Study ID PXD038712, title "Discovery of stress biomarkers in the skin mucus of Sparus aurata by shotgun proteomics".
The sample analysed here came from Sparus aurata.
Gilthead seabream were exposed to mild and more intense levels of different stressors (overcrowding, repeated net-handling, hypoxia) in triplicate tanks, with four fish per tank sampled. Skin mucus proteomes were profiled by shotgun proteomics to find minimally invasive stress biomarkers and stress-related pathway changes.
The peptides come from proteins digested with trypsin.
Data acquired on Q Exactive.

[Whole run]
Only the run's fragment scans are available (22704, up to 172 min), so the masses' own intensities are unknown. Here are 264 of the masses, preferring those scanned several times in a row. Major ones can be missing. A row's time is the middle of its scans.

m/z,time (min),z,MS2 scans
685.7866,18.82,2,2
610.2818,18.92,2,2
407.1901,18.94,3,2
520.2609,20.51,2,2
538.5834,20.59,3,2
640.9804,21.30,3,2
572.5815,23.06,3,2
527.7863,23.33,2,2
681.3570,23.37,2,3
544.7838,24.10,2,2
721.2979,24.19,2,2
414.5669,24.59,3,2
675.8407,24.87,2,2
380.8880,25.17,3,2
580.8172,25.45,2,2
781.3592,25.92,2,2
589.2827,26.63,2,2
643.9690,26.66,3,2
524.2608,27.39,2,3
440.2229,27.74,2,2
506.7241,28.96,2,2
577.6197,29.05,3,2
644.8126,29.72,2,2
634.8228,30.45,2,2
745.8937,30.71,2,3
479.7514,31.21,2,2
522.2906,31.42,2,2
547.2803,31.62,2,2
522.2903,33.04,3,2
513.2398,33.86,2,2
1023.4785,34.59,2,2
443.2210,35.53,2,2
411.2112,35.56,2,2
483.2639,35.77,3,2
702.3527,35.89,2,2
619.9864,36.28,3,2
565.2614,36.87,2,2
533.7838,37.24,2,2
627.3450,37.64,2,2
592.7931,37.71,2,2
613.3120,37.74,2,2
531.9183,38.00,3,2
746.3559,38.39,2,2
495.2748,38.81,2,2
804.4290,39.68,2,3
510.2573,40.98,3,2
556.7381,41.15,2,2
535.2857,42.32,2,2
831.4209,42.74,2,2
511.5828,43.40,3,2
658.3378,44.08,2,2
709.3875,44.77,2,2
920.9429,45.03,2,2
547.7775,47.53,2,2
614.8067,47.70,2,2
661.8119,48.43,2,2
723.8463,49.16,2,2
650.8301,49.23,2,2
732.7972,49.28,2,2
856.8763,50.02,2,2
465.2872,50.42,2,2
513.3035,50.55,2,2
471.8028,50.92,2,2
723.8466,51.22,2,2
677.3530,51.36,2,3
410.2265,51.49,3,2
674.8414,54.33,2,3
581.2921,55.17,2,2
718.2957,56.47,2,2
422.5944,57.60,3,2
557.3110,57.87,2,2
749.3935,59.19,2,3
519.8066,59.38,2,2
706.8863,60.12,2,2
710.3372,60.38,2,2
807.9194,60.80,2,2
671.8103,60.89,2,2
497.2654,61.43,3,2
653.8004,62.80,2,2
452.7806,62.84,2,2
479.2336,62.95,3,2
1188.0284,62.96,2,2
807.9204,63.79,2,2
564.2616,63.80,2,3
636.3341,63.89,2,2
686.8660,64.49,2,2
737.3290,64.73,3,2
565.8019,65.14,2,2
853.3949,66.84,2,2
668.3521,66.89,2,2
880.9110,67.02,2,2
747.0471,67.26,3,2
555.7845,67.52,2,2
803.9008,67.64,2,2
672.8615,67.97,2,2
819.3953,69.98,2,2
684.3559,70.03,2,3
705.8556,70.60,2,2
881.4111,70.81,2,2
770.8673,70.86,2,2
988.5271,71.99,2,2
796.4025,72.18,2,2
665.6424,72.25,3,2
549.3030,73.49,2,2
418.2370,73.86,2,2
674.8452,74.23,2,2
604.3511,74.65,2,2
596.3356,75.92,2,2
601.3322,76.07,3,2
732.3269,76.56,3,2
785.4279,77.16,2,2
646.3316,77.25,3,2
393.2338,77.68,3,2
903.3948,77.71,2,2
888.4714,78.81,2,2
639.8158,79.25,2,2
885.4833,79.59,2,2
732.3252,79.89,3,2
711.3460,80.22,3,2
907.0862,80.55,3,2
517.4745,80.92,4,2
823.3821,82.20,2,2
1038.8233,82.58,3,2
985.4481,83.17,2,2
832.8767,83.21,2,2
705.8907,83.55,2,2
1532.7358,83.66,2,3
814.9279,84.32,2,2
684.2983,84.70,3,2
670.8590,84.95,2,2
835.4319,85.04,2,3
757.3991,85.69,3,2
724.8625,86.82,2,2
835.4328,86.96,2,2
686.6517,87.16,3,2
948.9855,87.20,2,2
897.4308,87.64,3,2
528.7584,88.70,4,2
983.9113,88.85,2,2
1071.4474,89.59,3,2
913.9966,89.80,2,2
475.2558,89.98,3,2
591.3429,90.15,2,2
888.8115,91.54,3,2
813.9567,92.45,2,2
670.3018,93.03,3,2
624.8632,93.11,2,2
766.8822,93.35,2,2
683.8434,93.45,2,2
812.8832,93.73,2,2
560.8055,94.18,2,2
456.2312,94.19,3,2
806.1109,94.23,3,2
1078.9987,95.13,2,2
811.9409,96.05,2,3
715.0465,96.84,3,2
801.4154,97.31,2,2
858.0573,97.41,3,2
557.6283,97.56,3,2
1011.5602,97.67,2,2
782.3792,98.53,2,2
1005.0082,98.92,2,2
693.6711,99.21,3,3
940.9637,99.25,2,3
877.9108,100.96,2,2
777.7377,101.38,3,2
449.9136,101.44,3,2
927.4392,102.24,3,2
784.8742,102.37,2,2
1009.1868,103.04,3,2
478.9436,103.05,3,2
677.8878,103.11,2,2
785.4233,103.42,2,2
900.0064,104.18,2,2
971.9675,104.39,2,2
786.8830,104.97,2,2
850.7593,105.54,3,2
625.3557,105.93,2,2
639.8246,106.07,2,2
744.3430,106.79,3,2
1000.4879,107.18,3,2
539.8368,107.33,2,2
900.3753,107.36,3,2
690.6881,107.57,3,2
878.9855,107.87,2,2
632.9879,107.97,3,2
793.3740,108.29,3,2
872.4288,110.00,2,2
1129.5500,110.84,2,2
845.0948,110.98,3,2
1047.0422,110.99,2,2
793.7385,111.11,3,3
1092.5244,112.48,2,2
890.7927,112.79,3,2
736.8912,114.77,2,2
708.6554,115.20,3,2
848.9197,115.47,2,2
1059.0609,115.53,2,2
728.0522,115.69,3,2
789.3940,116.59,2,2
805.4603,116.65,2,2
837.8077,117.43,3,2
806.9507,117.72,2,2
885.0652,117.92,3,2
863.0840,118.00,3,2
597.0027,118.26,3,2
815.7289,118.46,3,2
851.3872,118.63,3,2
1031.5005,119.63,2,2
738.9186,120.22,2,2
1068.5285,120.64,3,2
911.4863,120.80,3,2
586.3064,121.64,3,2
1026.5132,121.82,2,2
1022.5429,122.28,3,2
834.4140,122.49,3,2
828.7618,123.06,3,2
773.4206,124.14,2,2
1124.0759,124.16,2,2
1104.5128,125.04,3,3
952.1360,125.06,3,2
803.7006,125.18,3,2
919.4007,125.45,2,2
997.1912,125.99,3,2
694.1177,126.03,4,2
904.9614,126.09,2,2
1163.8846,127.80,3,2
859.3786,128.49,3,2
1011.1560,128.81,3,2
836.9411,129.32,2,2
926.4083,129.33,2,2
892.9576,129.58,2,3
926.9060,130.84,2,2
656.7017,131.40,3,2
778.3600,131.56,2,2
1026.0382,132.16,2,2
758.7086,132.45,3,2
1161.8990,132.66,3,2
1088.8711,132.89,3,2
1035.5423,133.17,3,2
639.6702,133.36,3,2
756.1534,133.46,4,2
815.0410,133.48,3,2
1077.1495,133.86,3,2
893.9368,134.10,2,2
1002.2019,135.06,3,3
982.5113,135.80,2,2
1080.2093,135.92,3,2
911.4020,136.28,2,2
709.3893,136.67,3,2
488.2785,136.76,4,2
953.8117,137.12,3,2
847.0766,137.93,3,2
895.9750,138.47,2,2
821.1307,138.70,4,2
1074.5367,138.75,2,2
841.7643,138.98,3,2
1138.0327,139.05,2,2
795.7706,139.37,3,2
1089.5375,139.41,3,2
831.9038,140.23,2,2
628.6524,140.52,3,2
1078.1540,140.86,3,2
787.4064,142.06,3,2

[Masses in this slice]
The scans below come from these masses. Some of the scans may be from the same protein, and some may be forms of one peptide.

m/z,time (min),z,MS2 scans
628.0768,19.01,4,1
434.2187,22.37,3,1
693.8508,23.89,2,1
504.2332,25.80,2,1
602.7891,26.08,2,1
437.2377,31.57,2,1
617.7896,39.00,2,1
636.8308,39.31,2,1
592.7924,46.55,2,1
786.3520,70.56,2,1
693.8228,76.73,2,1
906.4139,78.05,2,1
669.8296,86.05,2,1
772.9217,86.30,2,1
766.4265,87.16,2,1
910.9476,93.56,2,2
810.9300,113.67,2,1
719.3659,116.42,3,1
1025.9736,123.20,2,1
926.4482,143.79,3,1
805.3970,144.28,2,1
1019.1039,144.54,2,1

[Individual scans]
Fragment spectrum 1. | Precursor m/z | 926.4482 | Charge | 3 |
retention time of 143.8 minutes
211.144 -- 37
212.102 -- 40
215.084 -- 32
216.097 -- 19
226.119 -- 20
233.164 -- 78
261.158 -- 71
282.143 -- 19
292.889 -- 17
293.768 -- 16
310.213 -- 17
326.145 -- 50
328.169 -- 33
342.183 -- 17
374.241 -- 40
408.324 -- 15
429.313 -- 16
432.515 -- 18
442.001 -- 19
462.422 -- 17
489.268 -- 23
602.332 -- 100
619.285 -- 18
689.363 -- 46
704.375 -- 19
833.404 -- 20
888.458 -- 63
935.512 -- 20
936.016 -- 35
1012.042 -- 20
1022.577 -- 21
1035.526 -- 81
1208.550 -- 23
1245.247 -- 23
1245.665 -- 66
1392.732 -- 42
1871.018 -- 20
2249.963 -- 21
Candidates:
1. FIIDGWSQMEPNNPLFAQSPMLNK: 90%
Source protein: 3-hydroxyacyl-CoA dehydrogenase (HADH, A0A671WSK9)
Marked peaks:
* 211.144 = int. PL
* 212.102 = int. PN
* 216.097 = int. SQ
* 233.164 = a2
* 261.158 = b2
* 326.145 = int. PNN
* 342.183 = int. PML
* 374.241 = b3
* 489.268 = b4
* 602.332 = y5
* 689.363 = y6
* 888.458 = y8
* 1035.526 = y9
* 1245.665 = y11

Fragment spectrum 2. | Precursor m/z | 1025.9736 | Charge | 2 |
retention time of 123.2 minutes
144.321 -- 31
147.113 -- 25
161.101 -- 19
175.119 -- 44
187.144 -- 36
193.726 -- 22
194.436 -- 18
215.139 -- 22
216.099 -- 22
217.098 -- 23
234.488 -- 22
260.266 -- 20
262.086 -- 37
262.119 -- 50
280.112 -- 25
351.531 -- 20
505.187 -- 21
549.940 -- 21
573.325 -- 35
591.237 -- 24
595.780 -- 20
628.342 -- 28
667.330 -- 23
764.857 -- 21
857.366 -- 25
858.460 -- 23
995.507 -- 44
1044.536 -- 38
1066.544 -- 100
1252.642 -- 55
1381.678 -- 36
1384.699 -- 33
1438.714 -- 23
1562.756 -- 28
Candidates:
1. FNTC(cam)FESVATNIDEIYK: 90%
Source protein: Structural maintenance of chromosomes protein (SMC1A, A0A671XB76)
Marked peaks:
* 147.113 = y1
* 262.119 = b2
* 505.187 = b4-18
* 667.330 = y5
* 995.507 = y8
* 1066.544 = y9
* 1252.642 = y11
* 1381.678 = y12

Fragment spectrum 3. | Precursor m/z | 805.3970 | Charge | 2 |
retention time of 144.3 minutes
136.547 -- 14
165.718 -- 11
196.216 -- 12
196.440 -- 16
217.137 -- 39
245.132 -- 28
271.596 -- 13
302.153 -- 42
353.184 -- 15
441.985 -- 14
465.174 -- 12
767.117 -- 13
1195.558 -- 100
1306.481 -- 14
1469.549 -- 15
Candidates:
1. MIGLPGAFDMMLTGR: 60%
2. something unlisted: 40%
Source protein: Trifunctional enzyme subunit alpha, mitochondrial (HADHA, A0A671Z208), if the peptide is right
Marked peaks:
* 217.137 = a2
* 245.132 = b2
* 302.153 = b3
* 1195.558 = y11

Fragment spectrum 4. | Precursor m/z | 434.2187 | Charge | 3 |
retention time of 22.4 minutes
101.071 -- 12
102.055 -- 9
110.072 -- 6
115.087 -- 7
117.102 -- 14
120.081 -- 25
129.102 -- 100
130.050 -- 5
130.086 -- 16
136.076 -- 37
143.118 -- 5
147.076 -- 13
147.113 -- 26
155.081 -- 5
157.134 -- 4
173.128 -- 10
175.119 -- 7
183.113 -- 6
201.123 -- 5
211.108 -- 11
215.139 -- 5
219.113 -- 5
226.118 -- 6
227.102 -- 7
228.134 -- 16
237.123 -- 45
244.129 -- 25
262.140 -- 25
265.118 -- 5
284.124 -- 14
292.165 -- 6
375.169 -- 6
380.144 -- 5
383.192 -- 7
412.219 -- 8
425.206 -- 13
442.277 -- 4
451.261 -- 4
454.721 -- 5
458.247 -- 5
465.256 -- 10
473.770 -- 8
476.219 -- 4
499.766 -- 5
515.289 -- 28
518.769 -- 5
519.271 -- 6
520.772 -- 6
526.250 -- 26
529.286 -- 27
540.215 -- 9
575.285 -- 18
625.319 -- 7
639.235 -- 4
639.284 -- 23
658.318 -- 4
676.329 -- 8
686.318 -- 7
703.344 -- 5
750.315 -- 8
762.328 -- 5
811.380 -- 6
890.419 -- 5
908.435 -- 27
Candidates:
1. TYKPGEVTYDK: 99%
Source protein: Fc gamma binding protein (FCGBP, A0A671TVG4)
Marked peaks:
* 102.055 = imm. E
* 129.102 = y1-18
* 130.086 = y1-17
* 136.076 = imm. Y
* 147.113 = y1
* 237.123 = a2
* 244.129 = y2-18
* 262.140 = y2
* 265.118 = b2
* 284.124 = int. PGE
* 380.144 = int. TYD
* 383.192 = int. PGEV
* 412.219 = int. KPGE
* 425.206 = y3
* 454.721 = y8^2
* 518.769 = y9^2
* 519.271 = y9^2+i
* 526.250 = y4
* 625.319 = y5
* 658.318 = b6-18
* 676.329 = b6
* 811.380 = y7
* 890.419 = y8-18
* 908.435 = y8

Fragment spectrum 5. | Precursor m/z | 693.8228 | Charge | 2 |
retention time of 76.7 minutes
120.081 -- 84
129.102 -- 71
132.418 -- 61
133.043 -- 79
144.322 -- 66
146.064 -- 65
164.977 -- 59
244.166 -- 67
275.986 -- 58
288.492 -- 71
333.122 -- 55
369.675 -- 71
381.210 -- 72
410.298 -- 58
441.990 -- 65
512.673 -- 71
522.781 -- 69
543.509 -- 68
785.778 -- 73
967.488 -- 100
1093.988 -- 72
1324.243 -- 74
Candidates: not identified

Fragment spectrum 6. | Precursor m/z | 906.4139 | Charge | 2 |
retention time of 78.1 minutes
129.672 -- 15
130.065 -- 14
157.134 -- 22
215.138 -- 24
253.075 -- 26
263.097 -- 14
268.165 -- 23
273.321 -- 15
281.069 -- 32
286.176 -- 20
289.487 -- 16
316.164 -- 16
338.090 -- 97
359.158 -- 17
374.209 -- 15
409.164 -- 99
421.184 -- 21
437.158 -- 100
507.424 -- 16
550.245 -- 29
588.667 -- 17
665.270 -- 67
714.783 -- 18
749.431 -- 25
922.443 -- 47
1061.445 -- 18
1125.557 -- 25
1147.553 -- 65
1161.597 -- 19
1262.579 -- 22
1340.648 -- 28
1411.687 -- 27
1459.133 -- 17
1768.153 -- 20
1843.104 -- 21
Candidates:
1. C(pyrocam)HGVIDPQPYLQNC(cam)K: 75%
2. something unlisted: 25%
Source protein: Fc gamma binding protein (FCGBP, A0A671TVG4), if the peptide is right
Marked peaks:
* 253.075 = a2
* 281.069 = b2
* 338.090 = b3
* 374.209 = int. PYL
* 409.164 = a4
* 421.184 = y3
* 437.158 = b4
* 550.245 = b5
* 665.270 = b6
* 922.443 = y7
* 1147.553 = y9
* 1262.579 = y10

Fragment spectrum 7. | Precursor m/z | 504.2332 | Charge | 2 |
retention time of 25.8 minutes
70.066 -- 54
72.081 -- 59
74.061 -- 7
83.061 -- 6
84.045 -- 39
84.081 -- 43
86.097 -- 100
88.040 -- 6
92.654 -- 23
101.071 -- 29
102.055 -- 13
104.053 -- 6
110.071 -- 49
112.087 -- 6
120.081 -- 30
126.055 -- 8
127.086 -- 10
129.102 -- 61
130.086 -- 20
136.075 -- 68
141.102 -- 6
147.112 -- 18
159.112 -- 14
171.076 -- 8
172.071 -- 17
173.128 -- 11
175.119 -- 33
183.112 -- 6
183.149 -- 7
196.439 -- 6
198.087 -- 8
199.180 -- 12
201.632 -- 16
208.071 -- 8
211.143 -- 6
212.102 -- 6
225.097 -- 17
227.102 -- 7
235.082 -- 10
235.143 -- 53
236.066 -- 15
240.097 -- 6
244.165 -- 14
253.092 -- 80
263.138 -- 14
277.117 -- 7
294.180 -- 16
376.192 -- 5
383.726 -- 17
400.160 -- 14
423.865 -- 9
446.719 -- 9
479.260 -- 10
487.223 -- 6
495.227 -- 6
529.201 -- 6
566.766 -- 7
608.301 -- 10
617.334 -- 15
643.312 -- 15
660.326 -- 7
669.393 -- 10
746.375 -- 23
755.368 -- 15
Candidates:
1. DHFEGQFK: 99%
Source protein: E1 ubiquitin-activating enzyme (uba7, A0A671XK77)
Marked peaks:
* 84.045 = imm. E-18
* 84.081 = imm. K-17
* 88.040 = a1
* 101.071 = imm. Q
* 102.055 = imm. E
* 110.071 = imm. H
* 120.081 = imm. F
* 129.102 = y1-18
* 130.086 = y1-17
* 147.112 = y1
* 225.097 = a2
* 235.082 = b2-18
* 253.092 = b2
* 294.180 = y2
* 400.160 = b3
* 446.719 = y7^2
* 479.260 = y4
* 495.227 = precursor-18^2
* 529.201 = b4
* 608.301 = y5
* 755.368 = y6

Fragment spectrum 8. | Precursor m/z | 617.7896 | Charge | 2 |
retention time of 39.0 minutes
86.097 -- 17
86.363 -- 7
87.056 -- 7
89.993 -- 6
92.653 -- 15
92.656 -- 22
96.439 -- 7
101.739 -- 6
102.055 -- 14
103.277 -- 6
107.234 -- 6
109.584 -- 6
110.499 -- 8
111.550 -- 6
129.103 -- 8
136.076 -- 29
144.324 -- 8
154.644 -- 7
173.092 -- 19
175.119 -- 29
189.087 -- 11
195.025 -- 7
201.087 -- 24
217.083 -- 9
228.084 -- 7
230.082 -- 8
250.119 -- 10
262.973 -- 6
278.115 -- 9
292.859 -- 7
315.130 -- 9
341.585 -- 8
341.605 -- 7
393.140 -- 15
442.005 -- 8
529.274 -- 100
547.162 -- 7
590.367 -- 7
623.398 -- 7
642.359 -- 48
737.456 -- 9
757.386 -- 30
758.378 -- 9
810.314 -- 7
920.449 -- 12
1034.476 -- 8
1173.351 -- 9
Candidates:
1. AENYDIPAADR: 99%
Source protein: E1 ubiquitin-activating enzyme (uba7, A0A671XK77)
Marked peaks:
* 86.097 = imm. L/I
* 87.056 = imm. N
* 102.055 = imm. E
* 136.076 = imm. Y
* 173.092 = a2
* 175.119 = y1
* 201.087 = b2
* 250.119 = int. NY-28
* 278.115 = int. NY
* 315.130 = b3
* 393.140 = int. NYD
* 529.274 = y5
* 642.359 = y6
* 757.386 = y7
* 920.449 = y8

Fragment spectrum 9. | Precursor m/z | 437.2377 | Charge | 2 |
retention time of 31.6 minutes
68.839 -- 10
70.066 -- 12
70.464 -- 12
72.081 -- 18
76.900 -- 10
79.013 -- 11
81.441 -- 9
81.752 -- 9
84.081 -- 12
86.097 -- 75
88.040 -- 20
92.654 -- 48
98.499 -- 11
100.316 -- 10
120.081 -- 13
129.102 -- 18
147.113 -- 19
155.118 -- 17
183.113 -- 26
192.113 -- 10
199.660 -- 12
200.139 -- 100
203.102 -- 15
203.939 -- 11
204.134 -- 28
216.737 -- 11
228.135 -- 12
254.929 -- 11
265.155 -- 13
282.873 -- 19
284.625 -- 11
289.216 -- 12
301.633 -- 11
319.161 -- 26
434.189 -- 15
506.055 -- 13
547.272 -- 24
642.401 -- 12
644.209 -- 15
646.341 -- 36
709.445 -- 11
Candidates:
1. NIVLDDGK: 99%
Source protein: Cofilin 1 (CFL1, A0A671TTS1)
Marked peaks:
* 72.081 = imm. V
* 84.081 = imm. K-17
* 86.097 = imm. L/I
* 88.040 = imm. D
* 129.102 = y1-18
* 147.113 = y1
* 200.139 = a2
* 204.134 = y2
* 228.135 = b2
* 319.161 = y3
* 434.189 = y4
* 547.272 = y5
* 646.341 = y6

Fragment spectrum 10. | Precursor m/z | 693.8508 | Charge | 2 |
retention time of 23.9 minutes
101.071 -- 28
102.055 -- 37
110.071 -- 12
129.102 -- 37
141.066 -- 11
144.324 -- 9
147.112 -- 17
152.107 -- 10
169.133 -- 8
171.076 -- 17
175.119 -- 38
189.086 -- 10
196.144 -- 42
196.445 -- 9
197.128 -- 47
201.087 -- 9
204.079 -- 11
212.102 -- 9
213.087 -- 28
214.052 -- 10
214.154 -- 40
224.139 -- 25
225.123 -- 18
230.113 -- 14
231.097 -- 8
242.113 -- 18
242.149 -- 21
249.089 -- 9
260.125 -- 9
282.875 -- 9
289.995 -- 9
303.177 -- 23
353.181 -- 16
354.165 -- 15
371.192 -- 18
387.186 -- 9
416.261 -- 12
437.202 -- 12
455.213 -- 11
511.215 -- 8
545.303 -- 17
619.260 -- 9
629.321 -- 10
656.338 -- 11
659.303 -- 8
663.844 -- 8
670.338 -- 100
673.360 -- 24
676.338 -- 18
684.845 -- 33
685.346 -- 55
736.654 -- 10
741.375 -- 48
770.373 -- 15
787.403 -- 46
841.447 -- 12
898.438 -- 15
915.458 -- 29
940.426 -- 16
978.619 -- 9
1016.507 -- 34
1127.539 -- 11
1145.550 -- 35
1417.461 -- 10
Candidates:
1. QLETQNQELQR: 99%
Source protein: GRIP and coiled-coil domain containing 2 (GCC2, A0A671X7U7)
Marked peaks:
* 101.071 = a1
* 102.055 = imm. E
* 175.119 = y1
* 212.102 = int. TQ-18
* 213.087 = int. ET-18
* 214.154 = a2
* 224.139 = b2-18
* 225.123 = b2-17
* 230.113 = int. TQ
* 231.097 = int. ET
* 242.149 = b2
* 303.177 = y2
* 353.181 = b3-18
* 354.165 = b3-17
* 371.192 = b3
* 416.261 = y3
* 455.213 = b4-17
* 545.303 = y4
* 656.338 = y5-17
* 673.360 = y5
* 684.845 = precursor-18^2
* 685.346 = precursor-18^2+i
* 770.373 = y6-17
* 787.403 = y6
* 898.438 = y7-17
* 915.458 = y7
* 1016.507 = y8
* 1127.539 = y9-18
* 1145.550 = y9

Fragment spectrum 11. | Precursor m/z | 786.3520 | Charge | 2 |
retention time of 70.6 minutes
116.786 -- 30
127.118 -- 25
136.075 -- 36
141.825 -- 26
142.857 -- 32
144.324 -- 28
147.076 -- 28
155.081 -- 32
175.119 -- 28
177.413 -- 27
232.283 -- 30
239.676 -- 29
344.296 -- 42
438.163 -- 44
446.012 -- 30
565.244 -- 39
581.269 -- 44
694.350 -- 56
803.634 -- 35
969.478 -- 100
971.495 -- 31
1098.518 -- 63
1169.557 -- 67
Candidates:
1. EGDTAEFQLQYDR: 99%
Source protein: Desmoplakin b (LOC115591463, A0A671W820)
Marked peaks:
* 136.075 = imm. Y
* 175.119 = y1
* 581.269 = y4
* 694.350 = y5
* 969.478 = y7
* 1098.518 = y8
* 1169.557 = y9

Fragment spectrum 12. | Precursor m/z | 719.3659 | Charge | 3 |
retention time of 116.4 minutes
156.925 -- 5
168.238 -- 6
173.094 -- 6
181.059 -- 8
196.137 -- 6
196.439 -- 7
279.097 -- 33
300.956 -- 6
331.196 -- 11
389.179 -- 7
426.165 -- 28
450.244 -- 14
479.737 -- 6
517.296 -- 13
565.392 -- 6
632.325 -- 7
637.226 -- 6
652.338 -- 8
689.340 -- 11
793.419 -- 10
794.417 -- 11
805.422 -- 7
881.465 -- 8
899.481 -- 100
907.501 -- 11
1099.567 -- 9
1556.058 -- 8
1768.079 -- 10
Candidates: unassigned

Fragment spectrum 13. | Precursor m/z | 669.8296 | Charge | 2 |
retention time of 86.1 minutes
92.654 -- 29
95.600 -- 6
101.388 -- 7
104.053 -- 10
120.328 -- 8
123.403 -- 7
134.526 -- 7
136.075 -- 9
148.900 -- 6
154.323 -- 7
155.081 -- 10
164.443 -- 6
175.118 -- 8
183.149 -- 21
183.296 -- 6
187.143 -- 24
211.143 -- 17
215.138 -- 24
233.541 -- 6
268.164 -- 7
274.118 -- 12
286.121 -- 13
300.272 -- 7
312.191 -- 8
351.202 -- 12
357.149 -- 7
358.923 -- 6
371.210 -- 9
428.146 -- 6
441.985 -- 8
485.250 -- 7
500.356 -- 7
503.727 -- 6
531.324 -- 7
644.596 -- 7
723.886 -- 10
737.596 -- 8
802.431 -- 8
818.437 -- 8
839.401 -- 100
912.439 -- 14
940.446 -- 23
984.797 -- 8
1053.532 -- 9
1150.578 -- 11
Candidates:
1. MGPLTPQEFYR: 99%
Source protein: Bleomycin hydrolase (BLMH, A0A671WMG5)
Marked peaks:
* 104.053 = imm. M
* 136.075 = imm. Y
* 175.118 = y1
* 268.164 = int. GPL
* 286.121 = b3
* 312.191 = int. PLT
* 485.250 = y3
* 839.401 = y6
* 940.446 = y7
* 1053.532 = y8
* 1150.578 = y9

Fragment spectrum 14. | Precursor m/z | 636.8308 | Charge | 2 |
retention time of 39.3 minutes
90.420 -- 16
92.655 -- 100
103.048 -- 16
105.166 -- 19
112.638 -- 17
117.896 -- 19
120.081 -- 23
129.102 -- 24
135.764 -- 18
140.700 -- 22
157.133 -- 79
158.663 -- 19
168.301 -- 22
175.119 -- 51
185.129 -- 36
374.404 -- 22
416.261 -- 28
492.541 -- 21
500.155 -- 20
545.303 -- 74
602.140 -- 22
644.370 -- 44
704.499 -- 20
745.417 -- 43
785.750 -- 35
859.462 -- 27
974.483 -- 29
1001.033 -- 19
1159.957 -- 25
Candidates:
1. ALNDNTVELQR: 99%
Source protein: Desmoplakin b (LOC115591463, A0A671W820)
Marked peaks:
* 157.133 = a2
* 175.119 = y1
* 185.129 = b2
* 416.261 = y3
* 545.303 = y4
* 644.370 = y5
* 745.417 = y6
* 859.462 = y7
* 974.483 = y8

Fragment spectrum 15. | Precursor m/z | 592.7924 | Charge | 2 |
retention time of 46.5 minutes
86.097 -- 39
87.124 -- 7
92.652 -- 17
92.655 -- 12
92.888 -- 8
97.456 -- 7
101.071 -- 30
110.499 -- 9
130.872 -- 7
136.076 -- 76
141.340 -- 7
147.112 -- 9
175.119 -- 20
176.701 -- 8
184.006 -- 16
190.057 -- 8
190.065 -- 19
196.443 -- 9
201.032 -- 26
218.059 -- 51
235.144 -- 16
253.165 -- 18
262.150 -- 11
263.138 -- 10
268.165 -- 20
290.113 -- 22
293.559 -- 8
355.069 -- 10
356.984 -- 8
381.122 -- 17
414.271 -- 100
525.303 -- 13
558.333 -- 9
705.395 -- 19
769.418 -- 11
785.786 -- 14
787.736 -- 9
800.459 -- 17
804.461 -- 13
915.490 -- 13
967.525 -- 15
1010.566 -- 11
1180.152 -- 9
Candidates:
1. GC(cam)YVYQPGLK: 99%
Source protein: Trifunctional enzyme subunit alpha, mitochondrial (HADHA, A0A671Z208)
Marked peaks:
* 86.097 = imm. L/I
* 101.071 = imm. Q
* 136.076 = imm. Y
* 147.112 = y1
* 190.065 = a2
* 218.059 = b2
* 235.144 = int. YV-28
* 263.138 = int. YV
* 268.165 = int. PGL
* 381.122 = b3
* 414.271 = y4
* 525.303 = y5-17
* 705.395 = y6
* 804.461 = y7
* 967.525 = y8

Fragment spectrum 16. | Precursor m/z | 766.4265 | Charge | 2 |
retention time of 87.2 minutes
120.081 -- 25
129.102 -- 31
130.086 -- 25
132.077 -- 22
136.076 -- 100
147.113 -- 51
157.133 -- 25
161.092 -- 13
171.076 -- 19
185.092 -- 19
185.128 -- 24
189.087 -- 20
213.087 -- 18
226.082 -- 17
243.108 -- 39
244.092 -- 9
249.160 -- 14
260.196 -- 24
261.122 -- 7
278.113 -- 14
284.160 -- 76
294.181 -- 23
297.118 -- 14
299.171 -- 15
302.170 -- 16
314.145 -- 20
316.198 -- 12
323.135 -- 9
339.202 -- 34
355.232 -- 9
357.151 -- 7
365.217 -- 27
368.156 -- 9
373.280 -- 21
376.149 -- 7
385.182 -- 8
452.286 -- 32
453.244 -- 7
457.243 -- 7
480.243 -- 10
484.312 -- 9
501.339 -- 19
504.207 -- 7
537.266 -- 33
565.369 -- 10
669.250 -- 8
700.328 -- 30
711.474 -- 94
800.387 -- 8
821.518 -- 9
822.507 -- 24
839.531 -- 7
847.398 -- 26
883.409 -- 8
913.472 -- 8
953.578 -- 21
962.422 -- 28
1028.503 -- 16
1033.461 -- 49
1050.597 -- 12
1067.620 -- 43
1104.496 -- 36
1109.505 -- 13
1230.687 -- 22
Candidates:
1. STLYNNQPIQLLK: 99%
Source protein: Bleomycin hydrolase (BLMH, A0A671WMG5)
Marked peaks:
* 129.102 = y1-18
* 130.086 = y1-17
* 136.076 = imm. Y
* 147.113 = y1
* 161.092 = a2
* 171.076 = b2-18
* 189.087 = b2
* 243.108 = int. NQ
* 260.196 = y2
* 278.113 = int. YN
* 284.160 = b3-18
* 302.170 = b3
* 339.202 = int. QPI
* 355.232 = int. IQL
* 357.151 = int. NNQ
* 373.280 = y3
* 452.286 = int. PIQL
* 453.244 = int. NQPI
* 484.312 = y4-17
* 501.339 = y4
* 565.369 = int. PIQLL
* 711.474 = y6
* 822.507 = y7-17
* 839.531 = y7
* 953.578 = y8
* 1050.597 = y9-17
* 1067.620 = y9
* 1230.687 = y10
Probable co-eluting peptide: LANQAADFYGDAFK (2+), giving b2 185.128, y2 294.181, b3 299.171, y3 365.217, y4 480.243, y5 537.266, y6 700.328, y7 847.398, y8 962.422, y9 1033.461, y10 1104.496

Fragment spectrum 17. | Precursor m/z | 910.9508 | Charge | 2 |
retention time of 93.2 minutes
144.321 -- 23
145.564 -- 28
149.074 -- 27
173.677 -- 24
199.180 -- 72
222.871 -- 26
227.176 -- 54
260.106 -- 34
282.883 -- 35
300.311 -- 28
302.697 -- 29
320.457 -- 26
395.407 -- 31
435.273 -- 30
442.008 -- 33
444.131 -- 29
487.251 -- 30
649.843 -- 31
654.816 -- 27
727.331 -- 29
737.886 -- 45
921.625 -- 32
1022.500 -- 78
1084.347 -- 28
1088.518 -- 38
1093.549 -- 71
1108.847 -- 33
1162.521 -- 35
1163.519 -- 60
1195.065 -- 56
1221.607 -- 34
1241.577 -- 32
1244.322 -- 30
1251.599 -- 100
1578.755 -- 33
Candidates:
1. NKDELQAGFITAGWDR: 90%
Source protein: proteasome endopeptidase complex (psmb12, A0A671XGN4)
Marked peaks:
* 1022.500 = y9
* 1093.549 = y10
* 1221.607 = y11
* 1578.755 = y14

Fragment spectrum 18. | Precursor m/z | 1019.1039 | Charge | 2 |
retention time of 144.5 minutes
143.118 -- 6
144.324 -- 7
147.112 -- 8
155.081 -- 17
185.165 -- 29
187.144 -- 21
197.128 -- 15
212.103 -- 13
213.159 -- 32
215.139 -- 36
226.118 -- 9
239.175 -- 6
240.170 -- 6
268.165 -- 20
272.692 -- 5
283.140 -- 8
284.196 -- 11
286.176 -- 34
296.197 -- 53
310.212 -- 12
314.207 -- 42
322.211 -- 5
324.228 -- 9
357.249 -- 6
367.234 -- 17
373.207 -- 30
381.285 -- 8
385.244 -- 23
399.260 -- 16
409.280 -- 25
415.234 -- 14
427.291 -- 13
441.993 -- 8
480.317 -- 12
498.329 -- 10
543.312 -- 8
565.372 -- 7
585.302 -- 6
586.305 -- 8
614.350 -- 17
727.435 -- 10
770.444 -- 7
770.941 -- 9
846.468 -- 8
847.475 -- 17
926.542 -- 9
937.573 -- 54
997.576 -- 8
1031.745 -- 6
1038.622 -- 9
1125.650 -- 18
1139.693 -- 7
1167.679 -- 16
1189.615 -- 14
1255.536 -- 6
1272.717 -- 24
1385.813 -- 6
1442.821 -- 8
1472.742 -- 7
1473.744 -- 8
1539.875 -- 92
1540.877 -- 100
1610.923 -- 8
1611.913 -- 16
Candidates:
1. VITIAPGLFSTPLLAGLPEK: 99%
Source protein: 3-hydroxyacyl-CoA dehydrogenase type-2 (HSD17B10, A0A671VGZ6)
Marked peaks:
* 147.112 = y1
* 155.081 = int. PG
* 185.165 = a2
* 187.144 = int. IT-28
* 197.128 = int. IT-18
* 213.159 = b2
* 215.139 = int. IT
* 226.118 = int. APG
* 268.165 = int. PGL
* 286.176 = int. TIA
* 296.197 = b3-18
* 314.207 = b3
* 324.228 = int. PLL
* 373.207 = y3
* 399.260 = int. ITIA
* 409.280 = b4-18
* 415.234 = int. PGLF
* 427.291 = b4
* 480.317 = b5-18
* 498.329 = b5
* 543.312 = y5
* 565.372 = int. PLLAGL
* 614.350 = y6
* 727.435 = y7
* 770.444 = y15^2
* 770.941 = y15^2+i
* 937.573 = y9
* 1038.622 = y10
* 1125.650 = y11
* 1272.717 = y12
* 1385.813 = y13
* 1442.821 = y14
* 1539.875 = y15
* 1540.877 = y15+i
* 1610.923 = y16

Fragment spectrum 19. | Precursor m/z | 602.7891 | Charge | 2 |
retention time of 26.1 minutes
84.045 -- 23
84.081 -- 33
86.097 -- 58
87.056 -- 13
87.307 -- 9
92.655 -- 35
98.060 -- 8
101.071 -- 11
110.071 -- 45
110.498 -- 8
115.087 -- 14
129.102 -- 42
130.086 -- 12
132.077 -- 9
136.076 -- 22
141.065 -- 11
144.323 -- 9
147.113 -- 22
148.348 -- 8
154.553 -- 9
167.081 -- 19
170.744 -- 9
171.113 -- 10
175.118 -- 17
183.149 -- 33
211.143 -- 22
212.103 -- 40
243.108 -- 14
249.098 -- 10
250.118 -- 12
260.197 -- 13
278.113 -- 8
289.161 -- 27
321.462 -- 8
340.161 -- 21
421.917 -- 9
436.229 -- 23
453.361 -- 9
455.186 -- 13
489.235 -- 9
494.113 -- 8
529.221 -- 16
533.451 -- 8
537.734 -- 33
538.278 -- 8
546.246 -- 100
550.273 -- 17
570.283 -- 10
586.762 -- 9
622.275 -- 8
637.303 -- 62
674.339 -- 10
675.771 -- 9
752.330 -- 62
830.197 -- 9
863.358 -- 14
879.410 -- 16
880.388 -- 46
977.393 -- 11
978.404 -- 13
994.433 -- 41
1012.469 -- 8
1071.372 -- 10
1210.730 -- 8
Candidates:
1. LPNQDSNFNR: 75%
2. something unlisted: 25%
Marked peaks:
* 84.045 = imm. Q-17
* 86.097 = imm. L/I
* 87.056 = imm. N
* 101.071 = imm. Q
* 175.118 = y1
* 183.149 = a2
* 211.143 = b2
* 212.103 = int. PN
* 243.108 = int. NQ
* 289.161 = y2
* 340.161 = int. PNQ
* 436.229 = y3
* 455.186 = int. PNQD
* 537.734 = y9-17^2
* 546.246 = y9^2
* 550.273 = y4
* 637.303 = y5
* 752.330 = y6
* 863.358 = y7-17
* 880.388 = y7
* 994.433 = y8

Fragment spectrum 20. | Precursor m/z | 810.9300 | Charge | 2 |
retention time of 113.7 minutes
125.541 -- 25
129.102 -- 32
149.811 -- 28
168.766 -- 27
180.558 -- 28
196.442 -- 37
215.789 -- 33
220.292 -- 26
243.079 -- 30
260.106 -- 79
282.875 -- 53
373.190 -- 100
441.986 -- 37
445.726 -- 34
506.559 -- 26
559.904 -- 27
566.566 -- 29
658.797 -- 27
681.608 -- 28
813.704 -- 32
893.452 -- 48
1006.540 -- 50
Candidates:
1. MQLLEIITTDQTSK: 90%
Source protein: Trifunctional enzyme subunit alpha, mitochondrial (HADHA, A0A671Z208)
Marked peaks:
* 129.102 = y1-18
* 243.079 = b2-17
* 260.106 = b2
* 373.190 = b3
* 893.452 = y8
* 1006.540 = y9

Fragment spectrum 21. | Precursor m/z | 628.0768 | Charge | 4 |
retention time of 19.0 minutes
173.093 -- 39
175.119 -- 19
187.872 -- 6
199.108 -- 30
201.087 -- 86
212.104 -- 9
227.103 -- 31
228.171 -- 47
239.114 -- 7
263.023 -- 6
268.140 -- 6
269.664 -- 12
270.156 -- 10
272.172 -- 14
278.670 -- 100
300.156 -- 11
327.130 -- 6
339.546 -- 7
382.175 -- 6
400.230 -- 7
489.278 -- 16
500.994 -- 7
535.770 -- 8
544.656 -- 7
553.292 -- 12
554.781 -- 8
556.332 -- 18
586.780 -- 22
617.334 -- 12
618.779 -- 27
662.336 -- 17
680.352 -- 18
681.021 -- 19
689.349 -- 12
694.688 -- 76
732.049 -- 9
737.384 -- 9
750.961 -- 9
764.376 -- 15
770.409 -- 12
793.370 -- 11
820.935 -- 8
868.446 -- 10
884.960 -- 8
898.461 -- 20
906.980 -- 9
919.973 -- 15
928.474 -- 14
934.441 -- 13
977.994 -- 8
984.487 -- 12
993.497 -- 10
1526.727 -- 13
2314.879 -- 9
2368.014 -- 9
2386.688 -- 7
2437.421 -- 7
Candidates:
1. AEVKPESQTTTQRPQR(cit)DQRPR: 95%
Source protein: GTPase activating protein (SH3 domain) binding protein 1 (G3BP1, A0A671US19)
Marked peaks:
* 173.093 = a2
* 175.119 = y1
* 199.108 = int. PE-28
* 201.087 = b2
* 227.103 = int. PE
* 228.171 = int. VK
* 270.156 = y4-17^2
* 272.172 = y2
* 278.670 = y4^2
* 300.156 = b3
* 553.292 = y18^4
* 556.332 = y4
* 662.336 = y16^3
* 737.384 = y18^3
* 770.409 = y12^2
* 820.935 = y13^2
* 884.960 = y14^2
* 919.973 = b16^2
* 928.474 = y15^2
* 984.487 = y16-17^2

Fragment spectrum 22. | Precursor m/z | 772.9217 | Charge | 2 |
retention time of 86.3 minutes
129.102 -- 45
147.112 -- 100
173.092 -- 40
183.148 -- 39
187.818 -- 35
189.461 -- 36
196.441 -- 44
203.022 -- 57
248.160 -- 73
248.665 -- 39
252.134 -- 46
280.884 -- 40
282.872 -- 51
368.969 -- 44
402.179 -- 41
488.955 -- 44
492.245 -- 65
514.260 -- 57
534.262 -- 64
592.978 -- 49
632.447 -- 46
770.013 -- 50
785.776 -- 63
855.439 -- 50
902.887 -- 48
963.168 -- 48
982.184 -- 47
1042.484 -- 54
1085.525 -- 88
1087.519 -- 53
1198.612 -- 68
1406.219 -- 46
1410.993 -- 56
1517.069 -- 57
Candidates:
1. ERLDLPMTEIVTK: 98%
Source protein: E1 ubiquitin-activating enzyme (uba1, A0A671UQN0)
Marked peaks:
* 129.102 = y1-18
* 147.112 = y1
* 248.160 = y2
* 514.260 = b4
* 534.262 = b9-18^2
* 855.439 = b7
* 1085.525 = b9
* 1198.612 = b10

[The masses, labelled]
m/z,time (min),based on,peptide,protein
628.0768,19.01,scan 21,AEVKPESQTTTQRPQR(cit)DQRPR,G3BP1
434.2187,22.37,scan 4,TYKPGEVTYDK,FCGBP
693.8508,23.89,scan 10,QLETQNQELQR,GCC2
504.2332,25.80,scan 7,DHFEGQFK,uba7
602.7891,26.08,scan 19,LPNQDSNFNR (uncertain),-
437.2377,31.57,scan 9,NIVLDDGK,CFL1
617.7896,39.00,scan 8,AENYDIPAADR,uba7
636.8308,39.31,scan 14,ALNDNTVELQR,Desmoplakin b (A0A671W820)
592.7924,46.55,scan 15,GC(cam)YVYQPGLK,HADHA
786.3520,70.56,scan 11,EGDTAEFQLQYDR,Desmoplakin b (A0A671W820)
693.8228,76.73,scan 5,unknown,-
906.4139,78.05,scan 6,C(pyrocam)HGVIDPQPYLQNC(cam)K (uncertain),"FCGBP, if the peptide is right"
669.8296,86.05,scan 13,MGPLTPQEFYR,BLMH
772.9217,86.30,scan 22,ERLDLPMTEIVTK,uba1
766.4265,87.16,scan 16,STLYNNQPIQLLK,BLMH
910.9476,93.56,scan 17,NKDELQAGFITAGWDR,psmb12
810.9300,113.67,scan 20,MQLLEIITTDQTSK,HADHA
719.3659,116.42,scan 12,unknown,-
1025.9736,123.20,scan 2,FNTC(cam)FESVATNIDEIYK,SMC1A
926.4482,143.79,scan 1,FIIDGWSQMEPNNPLFAQSPMLNK,HADH
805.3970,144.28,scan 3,MIGLPGAFDMMLTGR (uncertain),"HADHA, if the peptide is right"
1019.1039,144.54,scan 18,VITIAPGLFSTPLLAGLPEK,HSD17B10

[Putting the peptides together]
- Scans 7 and 8: 2 peptides of E1 ubiquitin-activating enzyme (uba7, A0A671XK77). These scans cover residues 601-608 and 831-841 of its 1012 residues.
- Scans 11 and 14: 2 peptides of Desmoplakin b (LOC115591463, A0A671W820). These scans cover residues 1071-1083 and 1381-1391 of its 2365 residues.
- Scans 13 and 16: 2 peptides of Bleomycin hydrolase (BLMH, A0A671WMG5). These scans cover residues 244-254 and 296-308 of its 452 residues.
- Scans 15 and 20: 2 peptides of Trifunctional enzyme subunit alpha, mitochondrial (HADHA, A0A671Z208). These scans cover residues 506-519 and 635-644 of its 763 residues. Scan 3 may belong here too.